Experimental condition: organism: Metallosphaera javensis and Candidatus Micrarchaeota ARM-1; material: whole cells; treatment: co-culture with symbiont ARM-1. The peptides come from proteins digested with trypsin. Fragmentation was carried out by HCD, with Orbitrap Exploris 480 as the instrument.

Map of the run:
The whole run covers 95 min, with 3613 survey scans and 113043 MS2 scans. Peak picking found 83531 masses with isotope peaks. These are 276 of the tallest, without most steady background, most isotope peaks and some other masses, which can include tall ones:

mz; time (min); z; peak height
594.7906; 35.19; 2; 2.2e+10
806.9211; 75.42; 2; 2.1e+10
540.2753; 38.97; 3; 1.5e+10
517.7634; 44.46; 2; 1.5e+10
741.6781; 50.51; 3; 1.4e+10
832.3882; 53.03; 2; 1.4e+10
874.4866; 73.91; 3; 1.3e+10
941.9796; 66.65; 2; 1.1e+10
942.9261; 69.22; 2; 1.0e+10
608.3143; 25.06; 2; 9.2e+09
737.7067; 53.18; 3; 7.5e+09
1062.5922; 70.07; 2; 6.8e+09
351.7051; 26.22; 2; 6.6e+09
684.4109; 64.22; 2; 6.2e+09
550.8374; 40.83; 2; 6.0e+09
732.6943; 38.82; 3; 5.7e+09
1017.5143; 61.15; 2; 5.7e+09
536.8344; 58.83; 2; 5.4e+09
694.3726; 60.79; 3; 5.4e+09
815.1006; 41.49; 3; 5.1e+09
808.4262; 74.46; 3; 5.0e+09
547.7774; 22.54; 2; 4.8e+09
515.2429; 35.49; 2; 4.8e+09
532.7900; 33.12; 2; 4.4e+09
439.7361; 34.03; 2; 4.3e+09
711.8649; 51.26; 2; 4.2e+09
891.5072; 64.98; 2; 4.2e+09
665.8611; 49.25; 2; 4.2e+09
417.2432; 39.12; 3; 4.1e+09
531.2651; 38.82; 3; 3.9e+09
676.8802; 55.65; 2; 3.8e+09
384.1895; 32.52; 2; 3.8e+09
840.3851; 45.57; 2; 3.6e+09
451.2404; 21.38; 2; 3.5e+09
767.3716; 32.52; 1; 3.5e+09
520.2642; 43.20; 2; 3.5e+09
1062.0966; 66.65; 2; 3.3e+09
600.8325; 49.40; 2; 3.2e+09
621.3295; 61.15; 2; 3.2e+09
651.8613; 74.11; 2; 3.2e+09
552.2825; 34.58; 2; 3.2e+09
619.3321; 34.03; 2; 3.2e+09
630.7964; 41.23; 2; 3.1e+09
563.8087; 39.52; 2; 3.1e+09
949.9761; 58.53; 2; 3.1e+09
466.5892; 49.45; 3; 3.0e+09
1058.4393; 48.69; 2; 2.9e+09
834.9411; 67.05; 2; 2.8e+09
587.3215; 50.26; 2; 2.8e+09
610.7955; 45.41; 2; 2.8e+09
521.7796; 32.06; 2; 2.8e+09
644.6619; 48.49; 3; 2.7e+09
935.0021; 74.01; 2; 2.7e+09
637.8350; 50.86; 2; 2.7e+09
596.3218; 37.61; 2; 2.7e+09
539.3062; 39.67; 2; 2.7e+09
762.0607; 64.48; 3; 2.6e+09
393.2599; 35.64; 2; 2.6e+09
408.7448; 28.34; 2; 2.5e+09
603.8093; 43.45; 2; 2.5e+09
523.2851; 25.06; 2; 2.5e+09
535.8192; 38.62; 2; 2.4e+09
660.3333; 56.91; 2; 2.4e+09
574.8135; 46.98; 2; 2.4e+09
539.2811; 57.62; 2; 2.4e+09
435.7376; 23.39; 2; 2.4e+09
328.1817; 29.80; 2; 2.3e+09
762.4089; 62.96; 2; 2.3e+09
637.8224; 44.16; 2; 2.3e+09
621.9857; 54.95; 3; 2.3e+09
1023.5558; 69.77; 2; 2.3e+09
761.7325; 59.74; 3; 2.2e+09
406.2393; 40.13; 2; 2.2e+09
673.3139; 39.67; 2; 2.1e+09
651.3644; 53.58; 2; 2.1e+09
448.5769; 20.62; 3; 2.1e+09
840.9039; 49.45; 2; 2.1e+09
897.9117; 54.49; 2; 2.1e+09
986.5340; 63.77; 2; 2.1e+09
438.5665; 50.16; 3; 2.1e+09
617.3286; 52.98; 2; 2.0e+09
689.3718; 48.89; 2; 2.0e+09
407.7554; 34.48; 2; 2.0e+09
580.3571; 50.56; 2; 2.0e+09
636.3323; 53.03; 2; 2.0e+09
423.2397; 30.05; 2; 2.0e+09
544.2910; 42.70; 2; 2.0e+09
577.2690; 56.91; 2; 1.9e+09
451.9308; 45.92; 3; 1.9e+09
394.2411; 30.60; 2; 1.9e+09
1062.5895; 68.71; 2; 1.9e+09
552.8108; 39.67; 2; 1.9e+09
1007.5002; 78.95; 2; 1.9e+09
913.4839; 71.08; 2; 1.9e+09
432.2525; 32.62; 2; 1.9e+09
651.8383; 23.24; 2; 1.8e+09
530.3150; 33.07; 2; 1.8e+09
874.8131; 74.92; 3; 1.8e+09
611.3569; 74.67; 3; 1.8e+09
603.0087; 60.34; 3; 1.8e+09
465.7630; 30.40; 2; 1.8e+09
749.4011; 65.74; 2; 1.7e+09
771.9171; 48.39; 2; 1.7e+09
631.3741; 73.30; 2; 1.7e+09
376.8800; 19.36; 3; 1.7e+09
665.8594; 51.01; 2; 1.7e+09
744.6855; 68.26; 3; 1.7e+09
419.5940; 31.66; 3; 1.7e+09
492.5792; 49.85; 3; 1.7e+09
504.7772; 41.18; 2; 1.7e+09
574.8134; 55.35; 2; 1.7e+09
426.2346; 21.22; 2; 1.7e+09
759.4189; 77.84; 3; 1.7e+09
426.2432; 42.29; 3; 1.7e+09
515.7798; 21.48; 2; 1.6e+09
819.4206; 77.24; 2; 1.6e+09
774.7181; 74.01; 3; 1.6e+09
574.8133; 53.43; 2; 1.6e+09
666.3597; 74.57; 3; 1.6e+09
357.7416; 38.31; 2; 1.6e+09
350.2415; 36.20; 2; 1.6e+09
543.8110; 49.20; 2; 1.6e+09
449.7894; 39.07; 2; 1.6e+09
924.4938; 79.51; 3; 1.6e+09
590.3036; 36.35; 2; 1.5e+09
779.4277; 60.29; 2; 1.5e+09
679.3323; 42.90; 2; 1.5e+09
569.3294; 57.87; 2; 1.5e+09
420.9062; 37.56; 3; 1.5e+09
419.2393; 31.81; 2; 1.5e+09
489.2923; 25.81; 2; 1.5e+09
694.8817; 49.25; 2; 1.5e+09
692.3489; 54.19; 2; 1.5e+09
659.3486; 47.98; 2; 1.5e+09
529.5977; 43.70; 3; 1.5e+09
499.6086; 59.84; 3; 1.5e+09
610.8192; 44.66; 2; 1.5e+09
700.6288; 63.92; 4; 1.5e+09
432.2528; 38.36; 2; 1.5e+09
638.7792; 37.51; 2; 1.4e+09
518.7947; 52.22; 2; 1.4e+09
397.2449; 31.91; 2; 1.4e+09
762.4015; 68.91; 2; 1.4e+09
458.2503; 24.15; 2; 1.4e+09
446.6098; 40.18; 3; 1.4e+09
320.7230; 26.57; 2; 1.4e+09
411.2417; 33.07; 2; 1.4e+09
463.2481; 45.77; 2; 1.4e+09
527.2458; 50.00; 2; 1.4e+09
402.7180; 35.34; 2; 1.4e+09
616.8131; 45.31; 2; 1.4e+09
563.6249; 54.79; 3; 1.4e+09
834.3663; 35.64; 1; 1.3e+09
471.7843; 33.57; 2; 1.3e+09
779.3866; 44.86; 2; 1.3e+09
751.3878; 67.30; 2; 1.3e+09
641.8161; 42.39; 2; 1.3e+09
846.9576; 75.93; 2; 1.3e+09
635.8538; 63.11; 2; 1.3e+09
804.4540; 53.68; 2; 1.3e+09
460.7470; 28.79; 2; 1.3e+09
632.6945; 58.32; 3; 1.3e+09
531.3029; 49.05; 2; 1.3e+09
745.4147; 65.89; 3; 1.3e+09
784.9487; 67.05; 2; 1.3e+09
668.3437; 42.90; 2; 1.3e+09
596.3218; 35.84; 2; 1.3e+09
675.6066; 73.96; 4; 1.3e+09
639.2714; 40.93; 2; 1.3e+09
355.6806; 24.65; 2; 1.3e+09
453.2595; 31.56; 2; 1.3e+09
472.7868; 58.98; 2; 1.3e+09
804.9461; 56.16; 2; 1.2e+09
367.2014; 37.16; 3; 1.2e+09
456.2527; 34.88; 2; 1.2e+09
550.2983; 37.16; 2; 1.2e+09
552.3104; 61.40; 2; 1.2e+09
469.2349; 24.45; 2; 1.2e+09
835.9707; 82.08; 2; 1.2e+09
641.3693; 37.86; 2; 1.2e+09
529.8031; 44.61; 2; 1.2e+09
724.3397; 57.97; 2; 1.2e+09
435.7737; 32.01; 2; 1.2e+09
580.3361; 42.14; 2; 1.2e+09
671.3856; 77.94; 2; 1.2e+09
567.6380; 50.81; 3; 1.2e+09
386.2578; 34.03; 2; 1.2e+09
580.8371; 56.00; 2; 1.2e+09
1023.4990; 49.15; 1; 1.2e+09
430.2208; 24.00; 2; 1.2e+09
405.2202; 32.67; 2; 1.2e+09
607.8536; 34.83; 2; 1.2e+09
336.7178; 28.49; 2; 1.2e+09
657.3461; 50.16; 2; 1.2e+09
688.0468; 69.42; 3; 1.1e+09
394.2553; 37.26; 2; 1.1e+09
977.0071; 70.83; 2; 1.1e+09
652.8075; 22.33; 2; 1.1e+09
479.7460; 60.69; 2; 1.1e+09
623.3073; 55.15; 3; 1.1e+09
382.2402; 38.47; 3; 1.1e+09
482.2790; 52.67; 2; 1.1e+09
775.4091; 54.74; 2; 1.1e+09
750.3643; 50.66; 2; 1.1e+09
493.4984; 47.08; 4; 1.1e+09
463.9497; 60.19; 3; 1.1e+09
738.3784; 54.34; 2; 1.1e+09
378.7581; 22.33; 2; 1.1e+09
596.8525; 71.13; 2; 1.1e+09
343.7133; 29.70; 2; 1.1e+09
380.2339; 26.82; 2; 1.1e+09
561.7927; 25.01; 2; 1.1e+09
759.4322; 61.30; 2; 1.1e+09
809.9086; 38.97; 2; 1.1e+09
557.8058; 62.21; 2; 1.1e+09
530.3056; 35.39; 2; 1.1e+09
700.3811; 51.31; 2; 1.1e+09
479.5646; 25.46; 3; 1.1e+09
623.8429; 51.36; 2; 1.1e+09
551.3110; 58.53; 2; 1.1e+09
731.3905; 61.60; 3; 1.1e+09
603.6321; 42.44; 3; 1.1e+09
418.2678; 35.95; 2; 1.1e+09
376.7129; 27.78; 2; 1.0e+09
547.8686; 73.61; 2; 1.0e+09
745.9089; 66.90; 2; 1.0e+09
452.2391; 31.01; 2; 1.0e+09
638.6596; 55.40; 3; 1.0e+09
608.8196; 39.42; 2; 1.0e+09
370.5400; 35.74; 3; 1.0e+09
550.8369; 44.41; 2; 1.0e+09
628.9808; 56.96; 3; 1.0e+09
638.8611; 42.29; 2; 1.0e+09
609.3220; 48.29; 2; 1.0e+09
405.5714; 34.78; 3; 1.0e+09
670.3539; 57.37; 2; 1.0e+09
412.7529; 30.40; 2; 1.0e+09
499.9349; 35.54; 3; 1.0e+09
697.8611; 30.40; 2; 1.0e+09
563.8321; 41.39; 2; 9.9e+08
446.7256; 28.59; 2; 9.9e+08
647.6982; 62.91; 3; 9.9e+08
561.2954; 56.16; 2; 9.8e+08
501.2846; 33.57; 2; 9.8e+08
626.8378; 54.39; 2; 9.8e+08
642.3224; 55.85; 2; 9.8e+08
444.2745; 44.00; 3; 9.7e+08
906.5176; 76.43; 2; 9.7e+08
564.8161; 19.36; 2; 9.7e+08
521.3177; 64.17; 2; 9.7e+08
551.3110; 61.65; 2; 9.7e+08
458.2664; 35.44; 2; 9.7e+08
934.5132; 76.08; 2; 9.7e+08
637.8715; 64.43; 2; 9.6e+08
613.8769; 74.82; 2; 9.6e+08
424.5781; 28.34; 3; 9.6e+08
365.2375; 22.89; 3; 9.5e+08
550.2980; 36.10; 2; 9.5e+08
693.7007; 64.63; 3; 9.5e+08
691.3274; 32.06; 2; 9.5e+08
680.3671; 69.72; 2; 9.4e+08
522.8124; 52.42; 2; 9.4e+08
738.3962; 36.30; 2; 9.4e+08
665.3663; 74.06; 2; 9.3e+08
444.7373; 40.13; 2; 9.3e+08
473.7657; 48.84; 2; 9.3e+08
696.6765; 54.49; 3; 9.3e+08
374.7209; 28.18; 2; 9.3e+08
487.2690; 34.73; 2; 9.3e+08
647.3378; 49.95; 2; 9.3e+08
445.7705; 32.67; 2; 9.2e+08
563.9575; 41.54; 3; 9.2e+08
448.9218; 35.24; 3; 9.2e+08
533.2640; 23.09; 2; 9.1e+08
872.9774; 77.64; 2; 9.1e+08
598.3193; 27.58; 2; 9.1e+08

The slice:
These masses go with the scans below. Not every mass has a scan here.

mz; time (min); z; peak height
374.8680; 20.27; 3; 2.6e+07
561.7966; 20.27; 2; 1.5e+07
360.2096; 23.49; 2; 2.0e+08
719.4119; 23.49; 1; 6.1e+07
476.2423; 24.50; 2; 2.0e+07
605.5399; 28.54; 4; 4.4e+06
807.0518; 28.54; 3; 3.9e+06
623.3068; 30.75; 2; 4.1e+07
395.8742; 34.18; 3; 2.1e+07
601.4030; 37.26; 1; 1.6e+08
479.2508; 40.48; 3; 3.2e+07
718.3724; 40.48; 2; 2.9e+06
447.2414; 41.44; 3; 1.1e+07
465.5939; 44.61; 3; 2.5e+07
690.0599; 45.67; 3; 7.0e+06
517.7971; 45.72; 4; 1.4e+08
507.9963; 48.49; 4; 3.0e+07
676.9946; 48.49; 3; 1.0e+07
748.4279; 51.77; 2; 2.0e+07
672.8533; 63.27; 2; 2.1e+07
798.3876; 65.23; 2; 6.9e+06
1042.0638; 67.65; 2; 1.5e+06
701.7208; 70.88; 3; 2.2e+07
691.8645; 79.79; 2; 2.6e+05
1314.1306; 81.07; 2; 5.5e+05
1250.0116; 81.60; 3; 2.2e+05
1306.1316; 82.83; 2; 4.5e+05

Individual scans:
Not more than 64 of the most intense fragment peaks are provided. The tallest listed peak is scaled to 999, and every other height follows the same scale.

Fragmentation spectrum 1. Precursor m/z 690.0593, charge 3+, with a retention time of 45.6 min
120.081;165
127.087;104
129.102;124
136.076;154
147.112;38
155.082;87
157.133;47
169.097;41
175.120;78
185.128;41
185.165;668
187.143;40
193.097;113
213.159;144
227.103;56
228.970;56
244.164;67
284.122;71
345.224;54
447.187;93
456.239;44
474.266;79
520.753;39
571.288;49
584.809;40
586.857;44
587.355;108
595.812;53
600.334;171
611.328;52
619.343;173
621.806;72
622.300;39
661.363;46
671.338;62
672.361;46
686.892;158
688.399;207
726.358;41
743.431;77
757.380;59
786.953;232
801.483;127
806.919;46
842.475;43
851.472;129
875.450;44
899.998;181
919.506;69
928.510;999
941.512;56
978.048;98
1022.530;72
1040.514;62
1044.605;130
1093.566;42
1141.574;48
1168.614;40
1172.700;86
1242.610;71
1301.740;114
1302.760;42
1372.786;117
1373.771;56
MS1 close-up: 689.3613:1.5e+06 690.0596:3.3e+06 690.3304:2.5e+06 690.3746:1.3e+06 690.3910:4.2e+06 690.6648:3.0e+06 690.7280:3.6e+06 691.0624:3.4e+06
Peaks accounted for: 175.120 = y1, 345.224 = y3, 474.266 = y4, 587.355 = y5, 688.399 = y6, 801.483 = y7, 1044.605 = y9, 1172.700 = y10, 586.857 = y10++, 1301.740 = y11, 1372.786 = y12, 686.892 = y12++, 743.431 = y13++, 786.953 = y14++, 851.472 = y15++, 899.998 = y16++, 600.334 = y16+++, 928.510 = y17++, 619.343 = y17+++, 978.048 = y18++, 213.159 = b2, 842.475 = y15-H2O++, 919.506 = y17-H2O++, 185.165 = a2, 127.087 = GP-CO internal, 155.082 = GP internal, 157.133 = LA-CO internal, 185.128 = LA internal, 227.103 = PE internal, 284.122 = GPE internal
Candidate peptides: {"LVGPESLAEKDKLTLEVAR": "very strong"}

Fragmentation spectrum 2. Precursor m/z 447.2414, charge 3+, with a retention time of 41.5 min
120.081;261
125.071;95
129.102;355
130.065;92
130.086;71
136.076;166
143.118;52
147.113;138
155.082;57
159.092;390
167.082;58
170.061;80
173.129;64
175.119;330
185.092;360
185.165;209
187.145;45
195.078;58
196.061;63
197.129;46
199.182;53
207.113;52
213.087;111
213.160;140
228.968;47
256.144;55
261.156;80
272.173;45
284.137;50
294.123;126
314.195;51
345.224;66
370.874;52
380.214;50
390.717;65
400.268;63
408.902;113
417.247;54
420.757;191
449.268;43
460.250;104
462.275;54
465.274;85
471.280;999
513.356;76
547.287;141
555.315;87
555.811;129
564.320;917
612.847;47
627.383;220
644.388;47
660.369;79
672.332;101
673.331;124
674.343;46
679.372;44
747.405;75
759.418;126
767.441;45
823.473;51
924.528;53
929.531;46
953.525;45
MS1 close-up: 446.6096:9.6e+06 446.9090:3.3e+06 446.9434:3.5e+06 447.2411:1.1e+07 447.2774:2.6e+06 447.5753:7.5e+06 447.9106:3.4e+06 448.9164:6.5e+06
Peaks accounted for: 175.119 = y1, 417.247 = y3, 627.383 = y5, 314.195 = y5++, 420.757 = y7++, 471.280 = y8++, 564.320 = y9++, 612.847 = y10++, 408.902 = y10+++, 213.087 = b2, 823.473 = y7-NH3, 924.528 = y8-NH3, 462.275 = y8-H2O++, 555.315 = y9-H2O++, 555.811 = y9-NH3++, 195.078 = b2-H2O, 185.092 = a2, 256.144 = PW-CO internal, 284.137 = PW internal, 159.092 = W immonium
Candidate peptides: {"DPWTGRPLLER": "very strong"}

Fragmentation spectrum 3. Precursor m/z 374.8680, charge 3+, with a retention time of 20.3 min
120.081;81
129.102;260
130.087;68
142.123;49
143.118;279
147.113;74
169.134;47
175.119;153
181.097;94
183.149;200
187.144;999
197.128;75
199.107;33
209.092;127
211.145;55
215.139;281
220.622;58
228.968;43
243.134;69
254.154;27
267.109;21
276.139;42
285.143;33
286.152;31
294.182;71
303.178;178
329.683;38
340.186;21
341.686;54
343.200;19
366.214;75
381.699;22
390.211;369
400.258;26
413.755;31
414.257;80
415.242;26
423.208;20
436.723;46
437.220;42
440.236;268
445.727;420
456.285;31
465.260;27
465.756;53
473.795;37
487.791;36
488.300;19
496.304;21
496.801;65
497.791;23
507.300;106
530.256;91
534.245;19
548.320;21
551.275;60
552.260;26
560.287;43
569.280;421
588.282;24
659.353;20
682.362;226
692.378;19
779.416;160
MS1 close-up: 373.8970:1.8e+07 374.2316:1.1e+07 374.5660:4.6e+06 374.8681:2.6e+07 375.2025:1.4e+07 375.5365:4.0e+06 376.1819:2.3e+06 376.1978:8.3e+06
Peaks accounted for: 175.119 = y1, 303.178 = y2, 440.236 = y3, 220.622 = y3++, 569.280 = y4, 285.143 = y4++, 682.362 = y5, 341.686 = y5++, 779.416 = y6, 390.211 = y6++, 215.139 = b2, 286.152 = y2-NH3, 423.208 = y3-NH3, 276.139 = y4-H2O++, 381.699 = y6-NH3++, 445.727 = y7-H2O++, 197.128 = b2-H2O, 187.144 = a2, 183.149 = PI-CO internal, 211.145 = PI internal, 243.134 = IE internal, 267.109 = EH internal, 340.186 = IEP internal
Candidate peptides: {"TIEPIEHQR": "very strong"}

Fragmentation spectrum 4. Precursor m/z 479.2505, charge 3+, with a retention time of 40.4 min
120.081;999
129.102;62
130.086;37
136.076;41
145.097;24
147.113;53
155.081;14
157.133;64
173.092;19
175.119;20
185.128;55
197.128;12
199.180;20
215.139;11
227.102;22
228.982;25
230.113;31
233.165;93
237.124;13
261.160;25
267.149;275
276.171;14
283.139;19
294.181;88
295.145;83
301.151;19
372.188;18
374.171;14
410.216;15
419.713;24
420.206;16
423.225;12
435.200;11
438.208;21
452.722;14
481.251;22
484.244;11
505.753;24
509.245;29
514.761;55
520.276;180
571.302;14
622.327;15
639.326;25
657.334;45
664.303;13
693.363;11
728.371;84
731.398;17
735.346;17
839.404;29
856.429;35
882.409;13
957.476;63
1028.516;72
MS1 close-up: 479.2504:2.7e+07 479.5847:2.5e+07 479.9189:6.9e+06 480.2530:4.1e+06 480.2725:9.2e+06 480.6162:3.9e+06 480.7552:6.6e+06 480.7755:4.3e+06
Peaks accounted for: 147.113 = y1, 294.181 = y2, 423.225 = y3, 520.276 = y4, 657.334 = y5, 728.371 = y6, 856.429 = y7, 957.476 = y8, 1028.516 = y9, 514.761 = y9++, 571.302 = y10++, 295.145 = b2, 129.102 = y1-H2O, 130.086 = y1-NH3, 276.171 = y2-H2O, 639.326 = y5-H2O, 839.404 = y7-NH3, 419.713 = y7-H2O++, 420.206 = y7-NH3++, 505.753 = y9-H2O++, 267.149 = a2, 145.097 = AT-CO internal, 155.081 = AT-H2O internal, 157.133 = IA-CO internal, 173.092 = AT internal, 185.128 = IA internal, 227.102 = PE internal, 230.113 = TQ internal, 233.165 = FI-CO internal, 261.160 = FI internal, 283.139 = ATQ-H2O internal, 301.151 = ATQ internal, 372.188 = ATQA internal, 374.171 = PEF internal, 435.200 = AHPE internal, 438.208 = TQAH internal, 120.081 = F immonium
Candidate peptides: {"FFIATQAHPEFK": "very strong"}

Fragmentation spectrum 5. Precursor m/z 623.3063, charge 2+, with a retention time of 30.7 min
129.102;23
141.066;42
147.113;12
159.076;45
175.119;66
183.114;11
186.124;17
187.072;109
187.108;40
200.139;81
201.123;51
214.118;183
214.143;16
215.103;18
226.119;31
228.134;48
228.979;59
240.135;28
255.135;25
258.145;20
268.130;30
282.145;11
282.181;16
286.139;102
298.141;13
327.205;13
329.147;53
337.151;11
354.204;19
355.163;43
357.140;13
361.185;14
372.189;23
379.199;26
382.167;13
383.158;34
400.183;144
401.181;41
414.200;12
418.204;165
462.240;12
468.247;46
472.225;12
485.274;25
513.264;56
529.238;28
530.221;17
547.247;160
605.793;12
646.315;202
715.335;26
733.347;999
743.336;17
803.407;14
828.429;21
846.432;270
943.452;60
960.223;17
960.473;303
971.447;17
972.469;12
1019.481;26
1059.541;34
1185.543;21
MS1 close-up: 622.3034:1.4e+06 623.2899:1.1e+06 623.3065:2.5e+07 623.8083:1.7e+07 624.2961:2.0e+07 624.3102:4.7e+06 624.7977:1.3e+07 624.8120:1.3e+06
Peaks accounted for: 175.119 = y1, 361.185 = y3, 418.204 = y4, 547.247 = y5, 646.315 = y6, 733.347 = y7, 846.432 = y8, 960.473 = y9, 1059.541 = y10, 187.072 = b2, 286.139 = b3, 400.183 = b4, 513.264 = b5, 401.181 = y4-NH3, 529.238 = y5-H2O, 530.221 = y5-NH3, 715.335 = y7-H2O, 943.452 = y9-NH3, 472.225 = y9-NH3++, 268.130 = b3-H2O, 382.167 = b4-H2O, 383.158 = b4-NH3, 159.076 = a2, 258.145 = a3, 372.189 = a4, 485.274 = a5, 183.114 = IS-H2O internal, 186.124 = VN-CO internal, 187.108 = SV internal, 200.139 = NI-CO internal, 201.123 = IS internal, 214.118 = VN internal, 215.103 = DV internal, 228.134 = NI internal, 327.205 = VNI internal, 329.147 = DVN internal
Candidate peptides: {"ADVNISVEGGER": "very strong"}

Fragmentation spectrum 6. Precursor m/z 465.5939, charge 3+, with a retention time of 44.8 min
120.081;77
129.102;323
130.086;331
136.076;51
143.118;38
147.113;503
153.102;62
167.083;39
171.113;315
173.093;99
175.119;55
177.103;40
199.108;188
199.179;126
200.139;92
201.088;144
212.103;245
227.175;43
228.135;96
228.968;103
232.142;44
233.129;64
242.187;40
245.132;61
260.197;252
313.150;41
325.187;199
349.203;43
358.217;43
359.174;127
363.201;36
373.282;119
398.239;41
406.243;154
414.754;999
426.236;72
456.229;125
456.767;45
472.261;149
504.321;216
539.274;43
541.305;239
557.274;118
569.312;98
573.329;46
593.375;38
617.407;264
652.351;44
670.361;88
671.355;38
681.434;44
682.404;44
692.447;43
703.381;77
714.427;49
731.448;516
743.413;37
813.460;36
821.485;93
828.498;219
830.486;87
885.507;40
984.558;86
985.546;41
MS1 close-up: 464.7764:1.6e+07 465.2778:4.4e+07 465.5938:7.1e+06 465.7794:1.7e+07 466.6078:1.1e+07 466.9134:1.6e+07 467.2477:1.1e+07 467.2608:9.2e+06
Peaks accounted for: 175.119 = y1, 593.375 = y4, 692.447 = y5, 821.485 = y6, 984.558 = y7, 541.305 = y8++, 201.088 = b2, 173.093 = a2, 136.076 = Y immonium
Candidate peptides: {"AEIPYEVYLK[Methyl]R": "weak"}

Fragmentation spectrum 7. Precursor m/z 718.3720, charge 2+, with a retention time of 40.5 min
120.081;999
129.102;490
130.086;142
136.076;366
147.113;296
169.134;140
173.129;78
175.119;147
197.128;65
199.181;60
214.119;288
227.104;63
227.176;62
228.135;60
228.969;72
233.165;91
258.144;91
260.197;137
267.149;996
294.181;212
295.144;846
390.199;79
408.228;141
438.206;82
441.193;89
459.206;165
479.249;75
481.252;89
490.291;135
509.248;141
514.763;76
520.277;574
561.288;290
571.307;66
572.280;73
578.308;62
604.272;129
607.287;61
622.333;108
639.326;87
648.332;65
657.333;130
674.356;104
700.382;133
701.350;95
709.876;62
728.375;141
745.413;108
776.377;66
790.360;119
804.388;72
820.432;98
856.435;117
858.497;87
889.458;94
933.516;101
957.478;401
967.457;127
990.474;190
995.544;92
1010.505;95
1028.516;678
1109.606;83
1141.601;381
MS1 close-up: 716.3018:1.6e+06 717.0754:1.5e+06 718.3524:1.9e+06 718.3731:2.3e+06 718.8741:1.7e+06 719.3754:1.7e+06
The same neutral mass as scan 4, at another charge and at about the same time. Recurring here: that scan's y4, y5, y6, y7, y8, y9, y9++ and y10++.
Peaks accounted for: 147.113 = y1, 294.181 = y2, 520.277 = y4, 657.333 = y5, 728.375 = y6, 856.435 = y7, 957.478 = y8, 479.249 = y8++, 1028.516 = y9, 514.763 = y9++, 1141.601 = y10, 571.307 = y10++, 295.144 = b2, 408.228 = b3, 129.102 = y1-H2O, 130.086 = y1-NH3, 639.326 = y5-H2O, 1010.505 = y9-H2O, 267.149 = a2, 227.104 = PE internal, 120.081 = F immonium
Candidate peptides: {"FFIATQAHPEFK": "very strong"}

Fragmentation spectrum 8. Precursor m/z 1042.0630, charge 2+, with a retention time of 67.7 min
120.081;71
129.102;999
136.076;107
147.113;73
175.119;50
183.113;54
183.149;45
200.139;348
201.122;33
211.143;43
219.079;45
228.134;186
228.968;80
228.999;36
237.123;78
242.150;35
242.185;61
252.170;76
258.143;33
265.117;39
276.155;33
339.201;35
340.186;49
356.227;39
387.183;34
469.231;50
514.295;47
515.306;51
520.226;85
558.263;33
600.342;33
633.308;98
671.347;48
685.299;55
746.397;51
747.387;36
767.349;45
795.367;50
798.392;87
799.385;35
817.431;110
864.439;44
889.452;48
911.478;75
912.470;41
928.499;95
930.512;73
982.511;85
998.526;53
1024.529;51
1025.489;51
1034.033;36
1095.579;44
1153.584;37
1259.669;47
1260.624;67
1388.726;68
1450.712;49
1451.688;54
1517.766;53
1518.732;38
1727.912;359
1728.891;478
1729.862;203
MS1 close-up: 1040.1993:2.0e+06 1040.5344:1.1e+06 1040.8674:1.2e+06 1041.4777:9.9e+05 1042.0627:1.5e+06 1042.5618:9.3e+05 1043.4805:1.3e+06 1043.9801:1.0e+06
Peaks accounted for: 147.113 = y1, 276.155 = y2, 520.226 = y4, 633.308 = y5, 746.397 = y6, 817.431 = y7, 930.512 = y8, 1259.669 = y11, 1388.726 = y12, 1517.766 = y13, 1727.912 = y15, 864.439 = y15++, 928.499 = y16++, 228.134 = b2, 356.227 = b3, 911.478 = b8, 129.102 = y1-H2O, 258.143 = y2-H2O, 387.183 = y3-H2O, 339.201 = b3-NH3, 200.139 = a2, 340.186 = PLE internal, 469.231 = PLEE internal, 685.299 = PLEESE internal
Candidate peptides: {"NLKPLEESEIIAIIDEEK": "very strong"}

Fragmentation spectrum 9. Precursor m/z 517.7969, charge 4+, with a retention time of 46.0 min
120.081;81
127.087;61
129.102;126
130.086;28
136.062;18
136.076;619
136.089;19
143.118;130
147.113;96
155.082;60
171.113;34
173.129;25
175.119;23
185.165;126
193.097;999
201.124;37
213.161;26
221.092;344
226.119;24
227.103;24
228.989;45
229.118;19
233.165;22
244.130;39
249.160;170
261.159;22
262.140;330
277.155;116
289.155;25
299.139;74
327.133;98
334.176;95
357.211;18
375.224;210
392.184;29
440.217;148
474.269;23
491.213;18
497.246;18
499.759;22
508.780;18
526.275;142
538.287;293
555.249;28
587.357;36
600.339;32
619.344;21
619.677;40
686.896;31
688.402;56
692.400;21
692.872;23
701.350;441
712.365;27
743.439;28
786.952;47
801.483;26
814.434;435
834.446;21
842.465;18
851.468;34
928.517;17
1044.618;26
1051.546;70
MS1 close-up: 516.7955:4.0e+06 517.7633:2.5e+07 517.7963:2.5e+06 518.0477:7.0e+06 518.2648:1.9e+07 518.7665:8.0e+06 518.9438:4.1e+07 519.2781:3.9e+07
Same neutral mass as scan 1, in a different charge state and at about the same time. The peaks in common include that scan's y9, y12++, y13++, y14++, y15++, y16+++, y17++ and y17+++.
Peaks accounted for: 175.119 = y1, 474.269 = y4, 587.357 = y5, 688.402 = y6, 801.483 = y7, 1044.618 = y9, 686.896 = y12++, 743.439 = y13++, 786.952 = y14++, 851.468 = y15++, 600.339 = y16+++, 928.517 = y17++, 619.344 = y17+++, 213.161 = b2, 842.465 = y15-H2O++, 185.165 = a2, 619.677 = y17+++ isotope
Candidate peptides: {"LVGPESLAEKDKLTLEVAR": "strong"}

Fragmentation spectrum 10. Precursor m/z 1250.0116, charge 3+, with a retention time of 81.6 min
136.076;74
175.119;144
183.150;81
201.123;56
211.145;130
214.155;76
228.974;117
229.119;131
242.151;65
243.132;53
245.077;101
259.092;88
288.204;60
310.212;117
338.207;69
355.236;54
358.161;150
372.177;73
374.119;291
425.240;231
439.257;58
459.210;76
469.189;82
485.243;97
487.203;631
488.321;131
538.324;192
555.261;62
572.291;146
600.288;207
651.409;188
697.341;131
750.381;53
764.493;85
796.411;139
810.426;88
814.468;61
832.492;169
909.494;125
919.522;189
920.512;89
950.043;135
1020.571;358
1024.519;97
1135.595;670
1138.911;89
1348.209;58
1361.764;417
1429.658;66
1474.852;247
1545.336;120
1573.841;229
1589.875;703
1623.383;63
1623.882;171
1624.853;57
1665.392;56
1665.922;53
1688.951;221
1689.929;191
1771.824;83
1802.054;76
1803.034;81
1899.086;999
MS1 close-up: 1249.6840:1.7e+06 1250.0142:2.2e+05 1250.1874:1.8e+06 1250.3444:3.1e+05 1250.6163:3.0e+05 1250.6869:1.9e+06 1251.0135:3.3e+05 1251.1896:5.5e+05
Peaks accounted for: 175.119 = y1, 814.468 = y14++, 1348.209 = y23++, 1545.336 = y27++, 1573.841 = y28++, 1623.383 = y29++, 242.151 = b2, 355.236 = b3, 338.207 = b3-NH3, 485.243 = b4-NH3, 214.155 = a2, 136.076 = Y immonium, 1623.882 = y29++ isotope
Candidate peptides: {"QLIM[Oxidation]VGPLALFTVYAEIEDLPATILLPYADRER isolated at M+1": "strong"}

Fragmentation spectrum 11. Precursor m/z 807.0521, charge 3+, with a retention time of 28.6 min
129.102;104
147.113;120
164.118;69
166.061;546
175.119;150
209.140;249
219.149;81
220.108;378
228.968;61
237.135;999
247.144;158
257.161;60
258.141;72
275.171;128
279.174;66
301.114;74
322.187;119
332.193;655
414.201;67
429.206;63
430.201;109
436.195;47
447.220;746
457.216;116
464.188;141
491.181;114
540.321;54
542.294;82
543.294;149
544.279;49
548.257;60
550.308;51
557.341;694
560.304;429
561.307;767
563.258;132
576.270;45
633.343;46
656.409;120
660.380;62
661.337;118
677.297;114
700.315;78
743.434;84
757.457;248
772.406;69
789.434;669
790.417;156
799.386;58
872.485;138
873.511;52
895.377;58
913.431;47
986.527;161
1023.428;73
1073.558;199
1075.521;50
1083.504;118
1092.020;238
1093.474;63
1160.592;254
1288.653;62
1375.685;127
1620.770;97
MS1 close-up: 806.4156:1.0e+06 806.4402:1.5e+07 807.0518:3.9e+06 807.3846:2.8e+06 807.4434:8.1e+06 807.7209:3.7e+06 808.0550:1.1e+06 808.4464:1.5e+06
Peaks accounted for: 175.119 = y1, 557.341 = y5, 279.174 = y5++, 656.409 = y6, 757.457 = y7, 872.485 = y8, 986.527 = y9, 1073.558 = y10, 1160.592 = y11, 1288.653 = y12, 1375.685 = y13, 1620.770 = y15, 1092.020 = y20++, 237.135 = b2, 563.258 = b5, 700.315 = b6, 799.386 = b7, 913.431 = b8, 457.216 = b8++, 1083.504 = y20-NH3++, 209.140 = a2, 464.188 = HPND internal, 677.297 = PNDHVN internal
Candidate peptides: {"VHPNDHVNMSQSSNDTVPTAIR": "very strong"}

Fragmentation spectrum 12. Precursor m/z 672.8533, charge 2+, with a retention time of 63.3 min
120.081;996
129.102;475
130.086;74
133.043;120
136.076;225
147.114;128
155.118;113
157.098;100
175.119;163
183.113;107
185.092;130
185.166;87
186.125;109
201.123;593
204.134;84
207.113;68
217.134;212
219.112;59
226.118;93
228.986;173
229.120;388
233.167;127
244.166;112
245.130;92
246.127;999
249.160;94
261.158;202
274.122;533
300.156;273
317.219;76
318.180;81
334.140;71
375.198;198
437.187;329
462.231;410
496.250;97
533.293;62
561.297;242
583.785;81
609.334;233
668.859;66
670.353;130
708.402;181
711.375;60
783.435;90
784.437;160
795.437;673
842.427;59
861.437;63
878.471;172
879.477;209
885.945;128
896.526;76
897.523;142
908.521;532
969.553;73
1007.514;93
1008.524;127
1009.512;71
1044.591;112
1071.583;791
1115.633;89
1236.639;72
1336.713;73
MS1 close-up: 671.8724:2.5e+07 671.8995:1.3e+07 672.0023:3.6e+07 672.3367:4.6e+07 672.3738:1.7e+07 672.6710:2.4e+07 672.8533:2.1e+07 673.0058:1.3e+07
Peaks accounted for: 175.119 = y1, 496.250 = y4, 609.334 = y5, 708.402 = y6, 795.437 = y7, 908.521 = y8, 1071.583 = y9, 274.122 = b2, 437.187 = b3, 1007.514 = b9, 133.043 = a1, 246.127 = a2, 136.076 = Y immonium
Candidate peptides: {"C[Carbamidomethyl]LYLSVLSAYR": "very strong"}
Likely co-fragmented peptide: DLAFLIHTDLGK, 2+, precursor 671.87. Ions: 147.114 = y1, 204.134 = y2, 229.120 = b2, 300.156 = b3, 317.219 = y3, 533.293 = y5, 670.353 = y6, 783.435 = y7

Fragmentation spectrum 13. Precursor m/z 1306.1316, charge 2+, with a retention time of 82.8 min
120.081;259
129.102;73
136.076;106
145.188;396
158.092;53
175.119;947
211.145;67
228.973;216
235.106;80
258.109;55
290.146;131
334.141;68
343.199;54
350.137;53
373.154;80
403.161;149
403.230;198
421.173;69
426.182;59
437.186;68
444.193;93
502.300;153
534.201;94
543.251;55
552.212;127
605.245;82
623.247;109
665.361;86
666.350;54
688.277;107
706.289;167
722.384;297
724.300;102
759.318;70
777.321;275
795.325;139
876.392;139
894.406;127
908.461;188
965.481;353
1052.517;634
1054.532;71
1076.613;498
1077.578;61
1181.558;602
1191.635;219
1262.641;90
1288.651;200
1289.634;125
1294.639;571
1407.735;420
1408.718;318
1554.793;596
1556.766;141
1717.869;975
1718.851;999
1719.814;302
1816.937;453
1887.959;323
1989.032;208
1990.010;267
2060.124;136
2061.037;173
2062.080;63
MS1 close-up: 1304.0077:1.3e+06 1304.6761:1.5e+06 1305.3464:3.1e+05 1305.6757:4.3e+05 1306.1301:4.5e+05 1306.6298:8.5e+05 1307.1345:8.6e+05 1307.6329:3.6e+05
Peaks accounted for: 175.119 = y1, 290.146 = y2, 403.230 = y3, 502.300 = y4, 665.361 = y5, 722.384 = y6, 908.461 = y7, 965.481 = y8, 1052.517 = y9, 1181.558 = y10, 1294.639 = y11, 1407.735 = y12, 1554.793 = y13, 1717.869 = y14, 1816.937 = y15, 1887.959 = y16, 1989.032 = y17, 334.141 = b3, 421.173 = b4, 552.212 = b5, 623.247 = b6, 724.300 = b7, 795.325 = b8, 894.406 = b9, 158.092 = y1-NH3, 403.161 = b4-H2O, 534.201 = b5-H2O, 605.245 = b6-H2O, 706.289 = b7-H2O, 777.321 = b8-H2O, 876.392 = b9-H2O, 235.106 = FS internal, 343.199 = ATAV internal, 350.137 = DFS internal, 437.186 = FSMA internal, 120.081 = F immonium, 136.076 = Y immonium
Candidate peptides: {"ADFSMATAVYFLLESGWGYVLDR": "very strong"}

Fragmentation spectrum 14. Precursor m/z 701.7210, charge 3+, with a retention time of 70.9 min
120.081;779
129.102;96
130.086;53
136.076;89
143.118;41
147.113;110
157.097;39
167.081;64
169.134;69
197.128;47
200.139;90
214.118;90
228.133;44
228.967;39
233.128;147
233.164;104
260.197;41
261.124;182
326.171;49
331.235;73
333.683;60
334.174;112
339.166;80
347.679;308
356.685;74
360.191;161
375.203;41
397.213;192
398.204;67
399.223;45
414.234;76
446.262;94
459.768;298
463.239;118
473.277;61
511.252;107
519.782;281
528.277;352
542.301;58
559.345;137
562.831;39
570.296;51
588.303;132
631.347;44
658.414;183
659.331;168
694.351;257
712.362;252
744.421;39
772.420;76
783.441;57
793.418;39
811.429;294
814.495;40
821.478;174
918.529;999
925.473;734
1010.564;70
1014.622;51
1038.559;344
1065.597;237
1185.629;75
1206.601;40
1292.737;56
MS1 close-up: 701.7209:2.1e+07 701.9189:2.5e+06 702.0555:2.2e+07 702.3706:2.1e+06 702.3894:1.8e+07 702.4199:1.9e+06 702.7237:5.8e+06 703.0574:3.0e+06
Peaks accounted for: 147.113 = y1, 260.197 = y2, 331.235 = y3, 446.262 = y4, 559.345 = y5, 658.414 = y6, 821.478 = y7, 918.529 = y8, 459.768 = y8++, 1065.597 = y9, 414.234 = b4, 528.277 = b5, 712.362 = b7, 356.685 = b7++, 811.429 = b8, 925.473 = b9, 463.239 = b9++, 1038.559 = b10, 519.782 = b10++, 1185.629 = b11, 129.102 = y1-H2O, 130.086 = y1-NH3, 197.128 = b2-NH3, 511.252 = b5-NH3, 694.351 = b7-H2O, 347.679 = b7-H2O++, 793.418 = b8-H2O, 783.441 = a8, 1010.564 = a10, 200.139 = NL-CO internal, 214.118 = VN internal, 228.133 = NL internal, 233.128 = PY-CO internal, 261.124 = PY internal, 360.191 = PYV internal, 375.203 = NLF internal, 398.204 = NPSV internal, 399.223 = VLDA internal, 473.277 = PYVL internal, 588.303 = PYVLD internal, 120.081 = F immonium, 136.076 = Y immonium
Candidate peptides: {"K[Methyl]AAENPSVNLFPYVLDAIK": "moderate", "KAAE[Methyl]NPSVNLFPYVLDAIK": "very weak"}
The site of the modification is ambiguous.

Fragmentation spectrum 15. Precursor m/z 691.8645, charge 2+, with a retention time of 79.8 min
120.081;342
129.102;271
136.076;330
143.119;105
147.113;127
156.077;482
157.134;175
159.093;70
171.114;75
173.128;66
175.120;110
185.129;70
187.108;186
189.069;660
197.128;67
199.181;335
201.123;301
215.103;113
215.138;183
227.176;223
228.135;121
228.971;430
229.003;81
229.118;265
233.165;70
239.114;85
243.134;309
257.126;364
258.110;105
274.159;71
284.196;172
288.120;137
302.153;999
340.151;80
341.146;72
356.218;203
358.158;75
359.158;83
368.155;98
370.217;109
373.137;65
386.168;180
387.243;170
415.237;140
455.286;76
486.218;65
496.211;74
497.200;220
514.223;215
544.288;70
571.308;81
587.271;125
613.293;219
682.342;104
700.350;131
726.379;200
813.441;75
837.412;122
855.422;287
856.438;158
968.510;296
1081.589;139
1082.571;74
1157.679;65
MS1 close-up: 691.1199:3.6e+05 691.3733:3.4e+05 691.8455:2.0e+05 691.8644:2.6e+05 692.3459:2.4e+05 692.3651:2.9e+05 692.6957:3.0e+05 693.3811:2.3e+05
Peaks accounted for: 156.077 = y1, 257.126 = y2, 386.168 = y3, 514.223 = y4, 613.293 = y5, 726.379 = y6, 855.422 = y7, 968.510 = y8, 1081.589 = y9, 189.069 = b2, 302.153 = b3, 415.237 = b4, 239.114 = y2-H2O, 368.155 = y3-H2O, 496.211 = y4-H2O, 497.200 = y4-NH3, 837.412 = y7-H2O, 274.159 = a3, 387.243 = a4, 143.119 = GL-CO internal, 171.114 = GL internal, 199.181 = LL-CO internal, 215.138 = LE-CO internal, 227.176 = LL internal, 228.135 = VQ internal, 243.134 = LE internal, 258.110 = QE internal, 284.196 = GLL internal, 341.146 = QET-H2O internal, 356.218 = LLE internal, 359.158 = QET internal, 455.286 = LELV internal
Candidate peptides: {"MGLLLELVQETH": "strong"}

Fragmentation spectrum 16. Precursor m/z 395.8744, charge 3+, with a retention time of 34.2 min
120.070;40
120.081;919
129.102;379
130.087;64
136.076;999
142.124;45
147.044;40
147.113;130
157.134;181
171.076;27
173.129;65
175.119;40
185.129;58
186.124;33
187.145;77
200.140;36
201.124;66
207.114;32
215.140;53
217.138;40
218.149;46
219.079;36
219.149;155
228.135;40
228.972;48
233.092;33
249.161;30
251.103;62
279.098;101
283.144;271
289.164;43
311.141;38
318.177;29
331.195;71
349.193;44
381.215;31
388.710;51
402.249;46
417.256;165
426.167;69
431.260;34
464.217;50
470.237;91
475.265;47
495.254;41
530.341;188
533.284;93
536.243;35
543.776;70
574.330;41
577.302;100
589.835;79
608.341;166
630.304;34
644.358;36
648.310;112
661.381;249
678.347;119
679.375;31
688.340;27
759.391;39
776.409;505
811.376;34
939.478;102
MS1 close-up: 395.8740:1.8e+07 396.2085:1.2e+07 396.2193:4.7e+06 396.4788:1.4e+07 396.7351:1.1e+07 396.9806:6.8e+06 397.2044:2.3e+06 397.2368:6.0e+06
Peaks accounted for: 147.113 = y1, 417.256 = y3, 530.341 = y4, 661.381 = y5, 331.195 = y5++, 776.409 = y6, 388.710 = y6++, 939.478 = y7, 470.237 = y7++, 543.776 = y8++, 129.102 = y1-H2O, 130.087 = y1-NH3, 644.358 = y5-NH3, 759.391 = y6-NH3, 219.149 = a2, 200.140 = IN-CO internal, 228.135 = IN internal, 251.103 = YD-CO internal, 279.098 = YD internal, 283.144 = FY-CO internal, 311.141 = FY internal, 426.167 = FYD internal, 120.081 = F immonium, 136.076 = Y immonium
Candidate peptides: {"VFYDMINRK": "very strong"}

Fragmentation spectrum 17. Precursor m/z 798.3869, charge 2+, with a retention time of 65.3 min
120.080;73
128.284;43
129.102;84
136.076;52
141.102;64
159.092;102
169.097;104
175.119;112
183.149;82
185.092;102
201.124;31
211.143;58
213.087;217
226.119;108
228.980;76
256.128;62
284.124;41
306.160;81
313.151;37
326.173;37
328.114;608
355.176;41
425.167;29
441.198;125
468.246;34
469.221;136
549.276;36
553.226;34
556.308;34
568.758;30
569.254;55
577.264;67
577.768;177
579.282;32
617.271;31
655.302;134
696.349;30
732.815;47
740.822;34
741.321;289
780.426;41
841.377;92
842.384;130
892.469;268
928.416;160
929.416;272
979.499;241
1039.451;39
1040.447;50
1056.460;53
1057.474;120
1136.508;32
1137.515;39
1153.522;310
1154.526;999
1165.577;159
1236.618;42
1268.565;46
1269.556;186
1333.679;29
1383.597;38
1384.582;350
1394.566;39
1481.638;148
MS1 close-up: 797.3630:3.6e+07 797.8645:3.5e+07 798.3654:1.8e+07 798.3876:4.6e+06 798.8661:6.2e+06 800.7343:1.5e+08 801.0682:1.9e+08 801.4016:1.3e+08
Peaks accounted for: 175.119 = y1, 549.276 = y4, 696.349 = y5, 892.469 = y7, 979.499 = y8, 1165.577 = y9, 1236.618 = y10, 1333.679 = y11, 617.271 = b5, 120.080 = F immonium, 136.076 = Y immonium, 159.092 = W immonium
Candidate peptides: {"FDPAWSPVFYNPR": "very strong"}
Likely co-fragmented peptide: IPDDPQSWWYMR, 2+, precursor 797.36. Ions: 211.143 = b2, 306.160 = y2, 326.173 = b3, 441.198 = b4, 469.221 = y3, 655.302 = y4, 841.377 = y5, 928.416 = y6, 1153.522 = y8

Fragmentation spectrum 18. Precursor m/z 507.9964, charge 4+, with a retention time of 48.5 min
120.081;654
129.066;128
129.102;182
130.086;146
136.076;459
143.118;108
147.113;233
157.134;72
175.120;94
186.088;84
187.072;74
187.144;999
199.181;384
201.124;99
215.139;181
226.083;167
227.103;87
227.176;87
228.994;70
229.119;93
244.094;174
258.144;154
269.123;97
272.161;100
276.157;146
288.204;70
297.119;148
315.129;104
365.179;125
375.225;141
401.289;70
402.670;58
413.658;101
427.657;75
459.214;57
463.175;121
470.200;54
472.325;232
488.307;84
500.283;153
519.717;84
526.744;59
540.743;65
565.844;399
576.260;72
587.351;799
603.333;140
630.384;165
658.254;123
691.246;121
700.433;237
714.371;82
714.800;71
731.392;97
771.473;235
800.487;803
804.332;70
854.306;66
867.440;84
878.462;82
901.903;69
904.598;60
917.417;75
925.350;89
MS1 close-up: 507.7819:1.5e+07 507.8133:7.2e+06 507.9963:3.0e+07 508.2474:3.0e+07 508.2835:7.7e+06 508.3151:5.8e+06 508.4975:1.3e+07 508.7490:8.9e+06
Peaks accounted for: 147.113 = y1, 276.157 = y2, 375.225 = y3, 488.307 = y4, 603.333 = y5, 731.392 = y6, 878.462 = y7, 901.903 = y15++, 227.176 = b2, 917.417 = b8, 459.214 = b8++, 540.743 = b9++, 576.260 = b10++, 129.102 = y1-H2O, 130.086 = y1-NH3, 258.144 = y2-H2O, 714.371 = y6-NH3, 199.181 = a2, 120.081 = F immonium, 136.076 = Y immonium
Candidate peptides: {"LLGDEHDHYAFQDLVEK": "very strong"}

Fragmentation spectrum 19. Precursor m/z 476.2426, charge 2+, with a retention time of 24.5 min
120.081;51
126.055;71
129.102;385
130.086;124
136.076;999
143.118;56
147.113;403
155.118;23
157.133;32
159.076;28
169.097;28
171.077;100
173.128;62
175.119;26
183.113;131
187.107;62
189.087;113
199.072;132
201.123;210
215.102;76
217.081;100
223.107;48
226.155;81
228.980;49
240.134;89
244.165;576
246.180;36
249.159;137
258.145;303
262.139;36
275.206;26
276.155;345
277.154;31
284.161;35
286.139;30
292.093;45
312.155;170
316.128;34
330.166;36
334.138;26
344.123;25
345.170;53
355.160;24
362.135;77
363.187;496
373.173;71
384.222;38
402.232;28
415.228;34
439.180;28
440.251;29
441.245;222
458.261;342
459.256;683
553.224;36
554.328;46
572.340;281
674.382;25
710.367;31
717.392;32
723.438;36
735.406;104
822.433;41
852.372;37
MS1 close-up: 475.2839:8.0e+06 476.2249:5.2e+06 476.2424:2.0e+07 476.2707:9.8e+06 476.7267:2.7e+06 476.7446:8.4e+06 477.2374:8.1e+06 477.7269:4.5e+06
Peaks accounted for: 147.113 = y1, 244.165 = y2, 402.232 = y4, 459.256 = y5, 572.340 = y6, 735.406 = y7, 822.433 = y8, 217.081 = b2, 129.102 = y1-H2O, 130.086 = y1-NH3, 226.155 = y2-H2O, 384.222 = y4-H2O, 441.245 = y5-H2O, 554.328 = y6-H2O, 717.392 = y7-H2O, 199.072 = b2-H2O, 362.135 = b3-H2O, 189.087 = a2, 159.076 = GT internal, 249.159 = YL-CO internal, 277.154 = YL internal, 136.076 = Y immonium
Candidate peptides: {"ESYLGGTPK": "very strong"}

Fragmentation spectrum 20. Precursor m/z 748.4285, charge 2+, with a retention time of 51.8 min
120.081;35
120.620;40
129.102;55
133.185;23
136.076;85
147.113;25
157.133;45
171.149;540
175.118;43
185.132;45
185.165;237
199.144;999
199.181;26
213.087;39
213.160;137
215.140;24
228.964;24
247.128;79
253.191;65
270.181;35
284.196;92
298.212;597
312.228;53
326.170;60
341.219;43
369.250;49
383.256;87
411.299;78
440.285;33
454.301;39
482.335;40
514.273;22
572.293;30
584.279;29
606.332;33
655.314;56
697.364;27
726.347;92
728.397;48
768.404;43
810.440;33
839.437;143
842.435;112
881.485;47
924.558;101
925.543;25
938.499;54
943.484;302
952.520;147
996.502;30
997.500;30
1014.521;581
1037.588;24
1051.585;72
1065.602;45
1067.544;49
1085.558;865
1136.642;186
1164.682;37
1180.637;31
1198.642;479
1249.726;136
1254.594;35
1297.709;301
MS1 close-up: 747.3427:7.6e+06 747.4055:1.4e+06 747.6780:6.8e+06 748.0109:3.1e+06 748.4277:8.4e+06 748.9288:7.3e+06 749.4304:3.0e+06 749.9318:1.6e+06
Peaks accounted for: 247.128 = y2, 572.293 = y5, 728.397 = y6, 842.435 = y7, 943.484 = y8, 1014.521 = y9, 1085.558 = y10, 1198.642 = y11, 1297.709 = y12, 199.144 = b2, 298.212 = b3, 411.299 = b4, 482.335 = b5, 924.558 = b9, 1136.642 = b11, 1249.726 = b12, 996.502 = y9-H2O, 997.500 = y9-NH3, 1067.544 = y10-H2O, 1180.637 = y11-H2O, 171.149 = a2, 185.165 = VI-CO internal, 213.087 = PD internal, 213.160 = VI internal, 284.196 = VIA internal, 312.228 = VVI internal, 326.170 = PDI internal
Candidate peptides: {"VVVIAATNRPDIID": "moderate", "VVVIAATNRPDILD": "very weak"}
Leucine and isoleucine cannot be told apart here.

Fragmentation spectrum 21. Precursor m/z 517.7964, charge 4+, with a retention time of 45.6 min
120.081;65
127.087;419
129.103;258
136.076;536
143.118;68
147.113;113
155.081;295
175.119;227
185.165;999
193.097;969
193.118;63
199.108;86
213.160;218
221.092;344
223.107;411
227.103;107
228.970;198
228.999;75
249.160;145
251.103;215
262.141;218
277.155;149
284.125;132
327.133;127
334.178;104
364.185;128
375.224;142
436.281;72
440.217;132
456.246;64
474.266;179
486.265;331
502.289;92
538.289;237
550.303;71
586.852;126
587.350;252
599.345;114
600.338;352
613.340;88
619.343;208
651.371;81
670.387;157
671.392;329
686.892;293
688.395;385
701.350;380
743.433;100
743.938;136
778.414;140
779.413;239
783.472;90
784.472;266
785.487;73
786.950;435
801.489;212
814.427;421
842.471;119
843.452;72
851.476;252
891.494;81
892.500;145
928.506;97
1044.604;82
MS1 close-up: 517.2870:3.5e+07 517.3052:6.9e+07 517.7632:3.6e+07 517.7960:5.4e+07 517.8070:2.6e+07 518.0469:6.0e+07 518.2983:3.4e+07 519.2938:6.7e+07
The same neutral mass as scan 1, in a different charge state and at about the same time. Shared peaks include scan 1's y10++, y12++, y13++, y14++, y15++, y16+++, y17++ and y17+++.
Peaks accounted for: 175.119 = y1, 474.266 = y4, 587.350 = y5, 688.395 = y6, 801.489 = y7, 1044.604 = y9, 586.852 = y10++, 651.371 = y11++, 686.892 = y12++, 743.433 = y13++, 786.950 = y14++, 851.476 = y15++, 600.338 = y16+++, 928.506 = y17++, 619.343 = y17+++, 213.160 = b2, 670.387 = y6-H2O, 783.472 = y7-H2O, 842.471 = y15-H2O++, 185.165 = a2, 284.125 = GPE internal, 743.938 = y13++ isotope
Candidate peptides: {"LVGPESLAEKDKLTLEVAR": "very strong"}

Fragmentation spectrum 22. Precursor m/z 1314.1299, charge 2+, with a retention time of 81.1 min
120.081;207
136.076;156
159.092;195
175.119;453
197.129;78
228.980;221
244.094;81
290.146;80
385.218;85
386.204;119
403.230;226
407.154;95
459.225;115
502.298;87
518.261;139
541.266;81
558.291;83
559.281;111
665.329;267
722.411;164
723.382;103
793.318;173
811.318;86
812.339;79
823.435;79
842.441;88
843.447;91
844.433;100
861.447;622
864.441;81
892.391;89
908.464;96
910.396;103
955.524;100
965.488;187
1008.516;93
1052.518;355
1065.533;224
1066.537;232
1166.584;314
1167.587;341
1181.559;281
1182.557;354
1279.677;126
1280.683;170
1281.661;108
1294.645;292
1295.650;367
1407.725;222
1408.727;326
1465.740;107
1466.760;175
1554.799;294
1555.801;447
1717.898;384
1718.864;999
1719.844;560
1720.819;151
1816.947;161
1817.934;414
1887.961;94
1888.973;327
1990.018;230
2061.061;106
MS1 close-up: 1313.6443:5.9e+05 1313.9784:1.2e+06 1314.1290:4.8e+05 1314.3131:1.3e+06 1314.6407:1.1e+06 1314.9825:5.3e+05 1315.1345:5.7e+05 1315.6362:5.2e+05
Relative to scan 13, the neutral mass is about 16.00 Da heavier. Recurring here: scan 13's y7, y8, y9, y10, y11, y12, y13 and y16. Moved by the same mass: that scan's b9 to 910.396.
Peaks accounted for: 175.119 = y1, 290.146 = y2, 403.230 = y3, 502.298 = y4, 908.464 = y7, 965.488 = y8, 1052.518 = y9, 1181.559 = y10, 1294.645 = y11, 1407.725 = y12, 1554.799 = y13, 1887.961 = y16, 910.396 = b9, 385.218 = y3-H2O, 386.204 = y3-NH3, 793.318 = b8-H2O, 892.391 = b9-H2O, 120.081 = F immonium, 136.076 = Y immonium, 159.092 = W immonium, 1182.557 = y10 isotope, 1295.650 = y11 isotope, 1408.727 = y12 isotope, 1555.801 = y13 isotope
Candidate peptides: {"ADFSM[Oxidation]ATAVYFLLESGWGYVLDR": "very strong"}

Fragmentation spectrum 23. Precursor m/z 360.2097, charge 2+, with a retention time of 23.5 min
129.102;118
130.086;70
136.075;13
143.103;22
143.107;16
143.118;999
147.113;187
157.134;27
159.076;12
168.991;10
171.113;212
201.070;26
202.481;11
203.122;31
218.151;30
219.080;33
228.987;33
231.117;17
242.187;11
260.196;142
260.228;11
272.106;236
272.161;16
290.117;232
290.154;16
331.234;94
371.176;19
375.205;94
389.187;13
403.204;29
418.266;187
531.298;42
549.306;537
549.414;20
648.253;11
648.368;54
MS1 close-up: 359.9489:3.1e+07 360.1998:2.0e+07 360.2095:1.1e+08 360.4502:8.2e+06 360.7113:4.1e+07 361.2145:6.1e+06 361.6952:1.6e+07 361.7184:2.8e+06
Peaks accounted for: 147.113 = y1, 260.196 = y2, 331.234 = y3, 418.266 = y4, 549.306 = y5, 648.368 = y6, 171.113 = b2, 389.187 = b4, 129.102 = y1-H2O, 130.086 = y1-NH3, 242.187 = y2-H2O, 531.298 = y5-H2O, 371.176 = b4-H2O, 143.118 = a2, 159.076 = SA internal, 201.070 = MS-H2O internal, 203.122 = VM-CO internal, 219.080 = MS internal, 231.117 = VM internal, 272.106 = MSA-H2O internal, 272.161 = SAI internal, 290.117 = MSA internal, 403.204 = MSAI internal
Candidate peptides: {"AVMSAIK": "very strong"}

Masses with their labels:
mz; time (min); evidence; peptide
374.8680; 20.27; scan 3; TIEPIEHQR
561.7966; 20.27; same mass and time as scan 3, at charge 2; TIEPIEHQR
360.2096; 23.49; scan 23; AVMSAIK
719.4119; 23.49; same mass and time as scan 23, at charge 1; AVMSAIK
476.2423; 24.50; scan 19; ESYLGGTPK
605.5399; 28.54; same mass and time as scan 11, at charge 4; VHPNDHVNMSQSSNDTVPTAIR
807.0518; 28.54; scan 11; VHPNDHVNMSQSSNDTVPTAIR
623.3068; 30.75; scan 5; ADVNISVEGGER
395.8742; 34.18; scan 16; VFYDMINRK
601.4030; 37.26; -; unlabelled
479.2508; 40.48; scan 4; FFIATQAHPEFK
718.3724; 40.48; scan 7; FFIATQAHPEFK
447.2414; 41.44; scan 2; DPWTGRPLLER
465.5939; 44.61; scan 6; AEIPYEVYLK[Methyl]R (only a guess)
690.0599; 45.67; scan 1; LVGPESLAEKDKLTLEVAR
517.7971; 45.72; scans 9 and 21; LVGPESLAEKDKLTLEVAR
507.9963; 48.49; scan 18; LLGDEHDHYAFQDLVEK
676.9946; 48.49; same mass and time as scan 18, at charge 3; LLGDEHDHYAFQDLVEK
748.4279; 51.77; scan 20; VVVIAATNRPDIID (I or L uncertain)
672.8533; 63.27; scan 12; C[Carbamidomethyl]LYLSVLSAYR
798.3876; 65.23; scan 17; FDPAWSPVFYNPR
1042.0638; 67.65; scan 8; NLKPLEESEIIAIIDEEK
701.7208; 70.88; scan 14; K[Methyl]AAENPSVNLFPYVLDAIK (site uncertain)
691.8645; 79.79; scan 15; MGLLLELVQETH
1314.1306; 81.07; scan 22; ADFSM[Oxidation]ATAVYFLLESGWGYVLDR
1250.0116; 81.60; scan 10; QLIM[Oxidation]VGPLALFTVYAEIEDLPATILLPYADRER isolated at M+1
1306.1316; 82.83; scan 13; ADFSMATAVYFLLESGWGYVLDR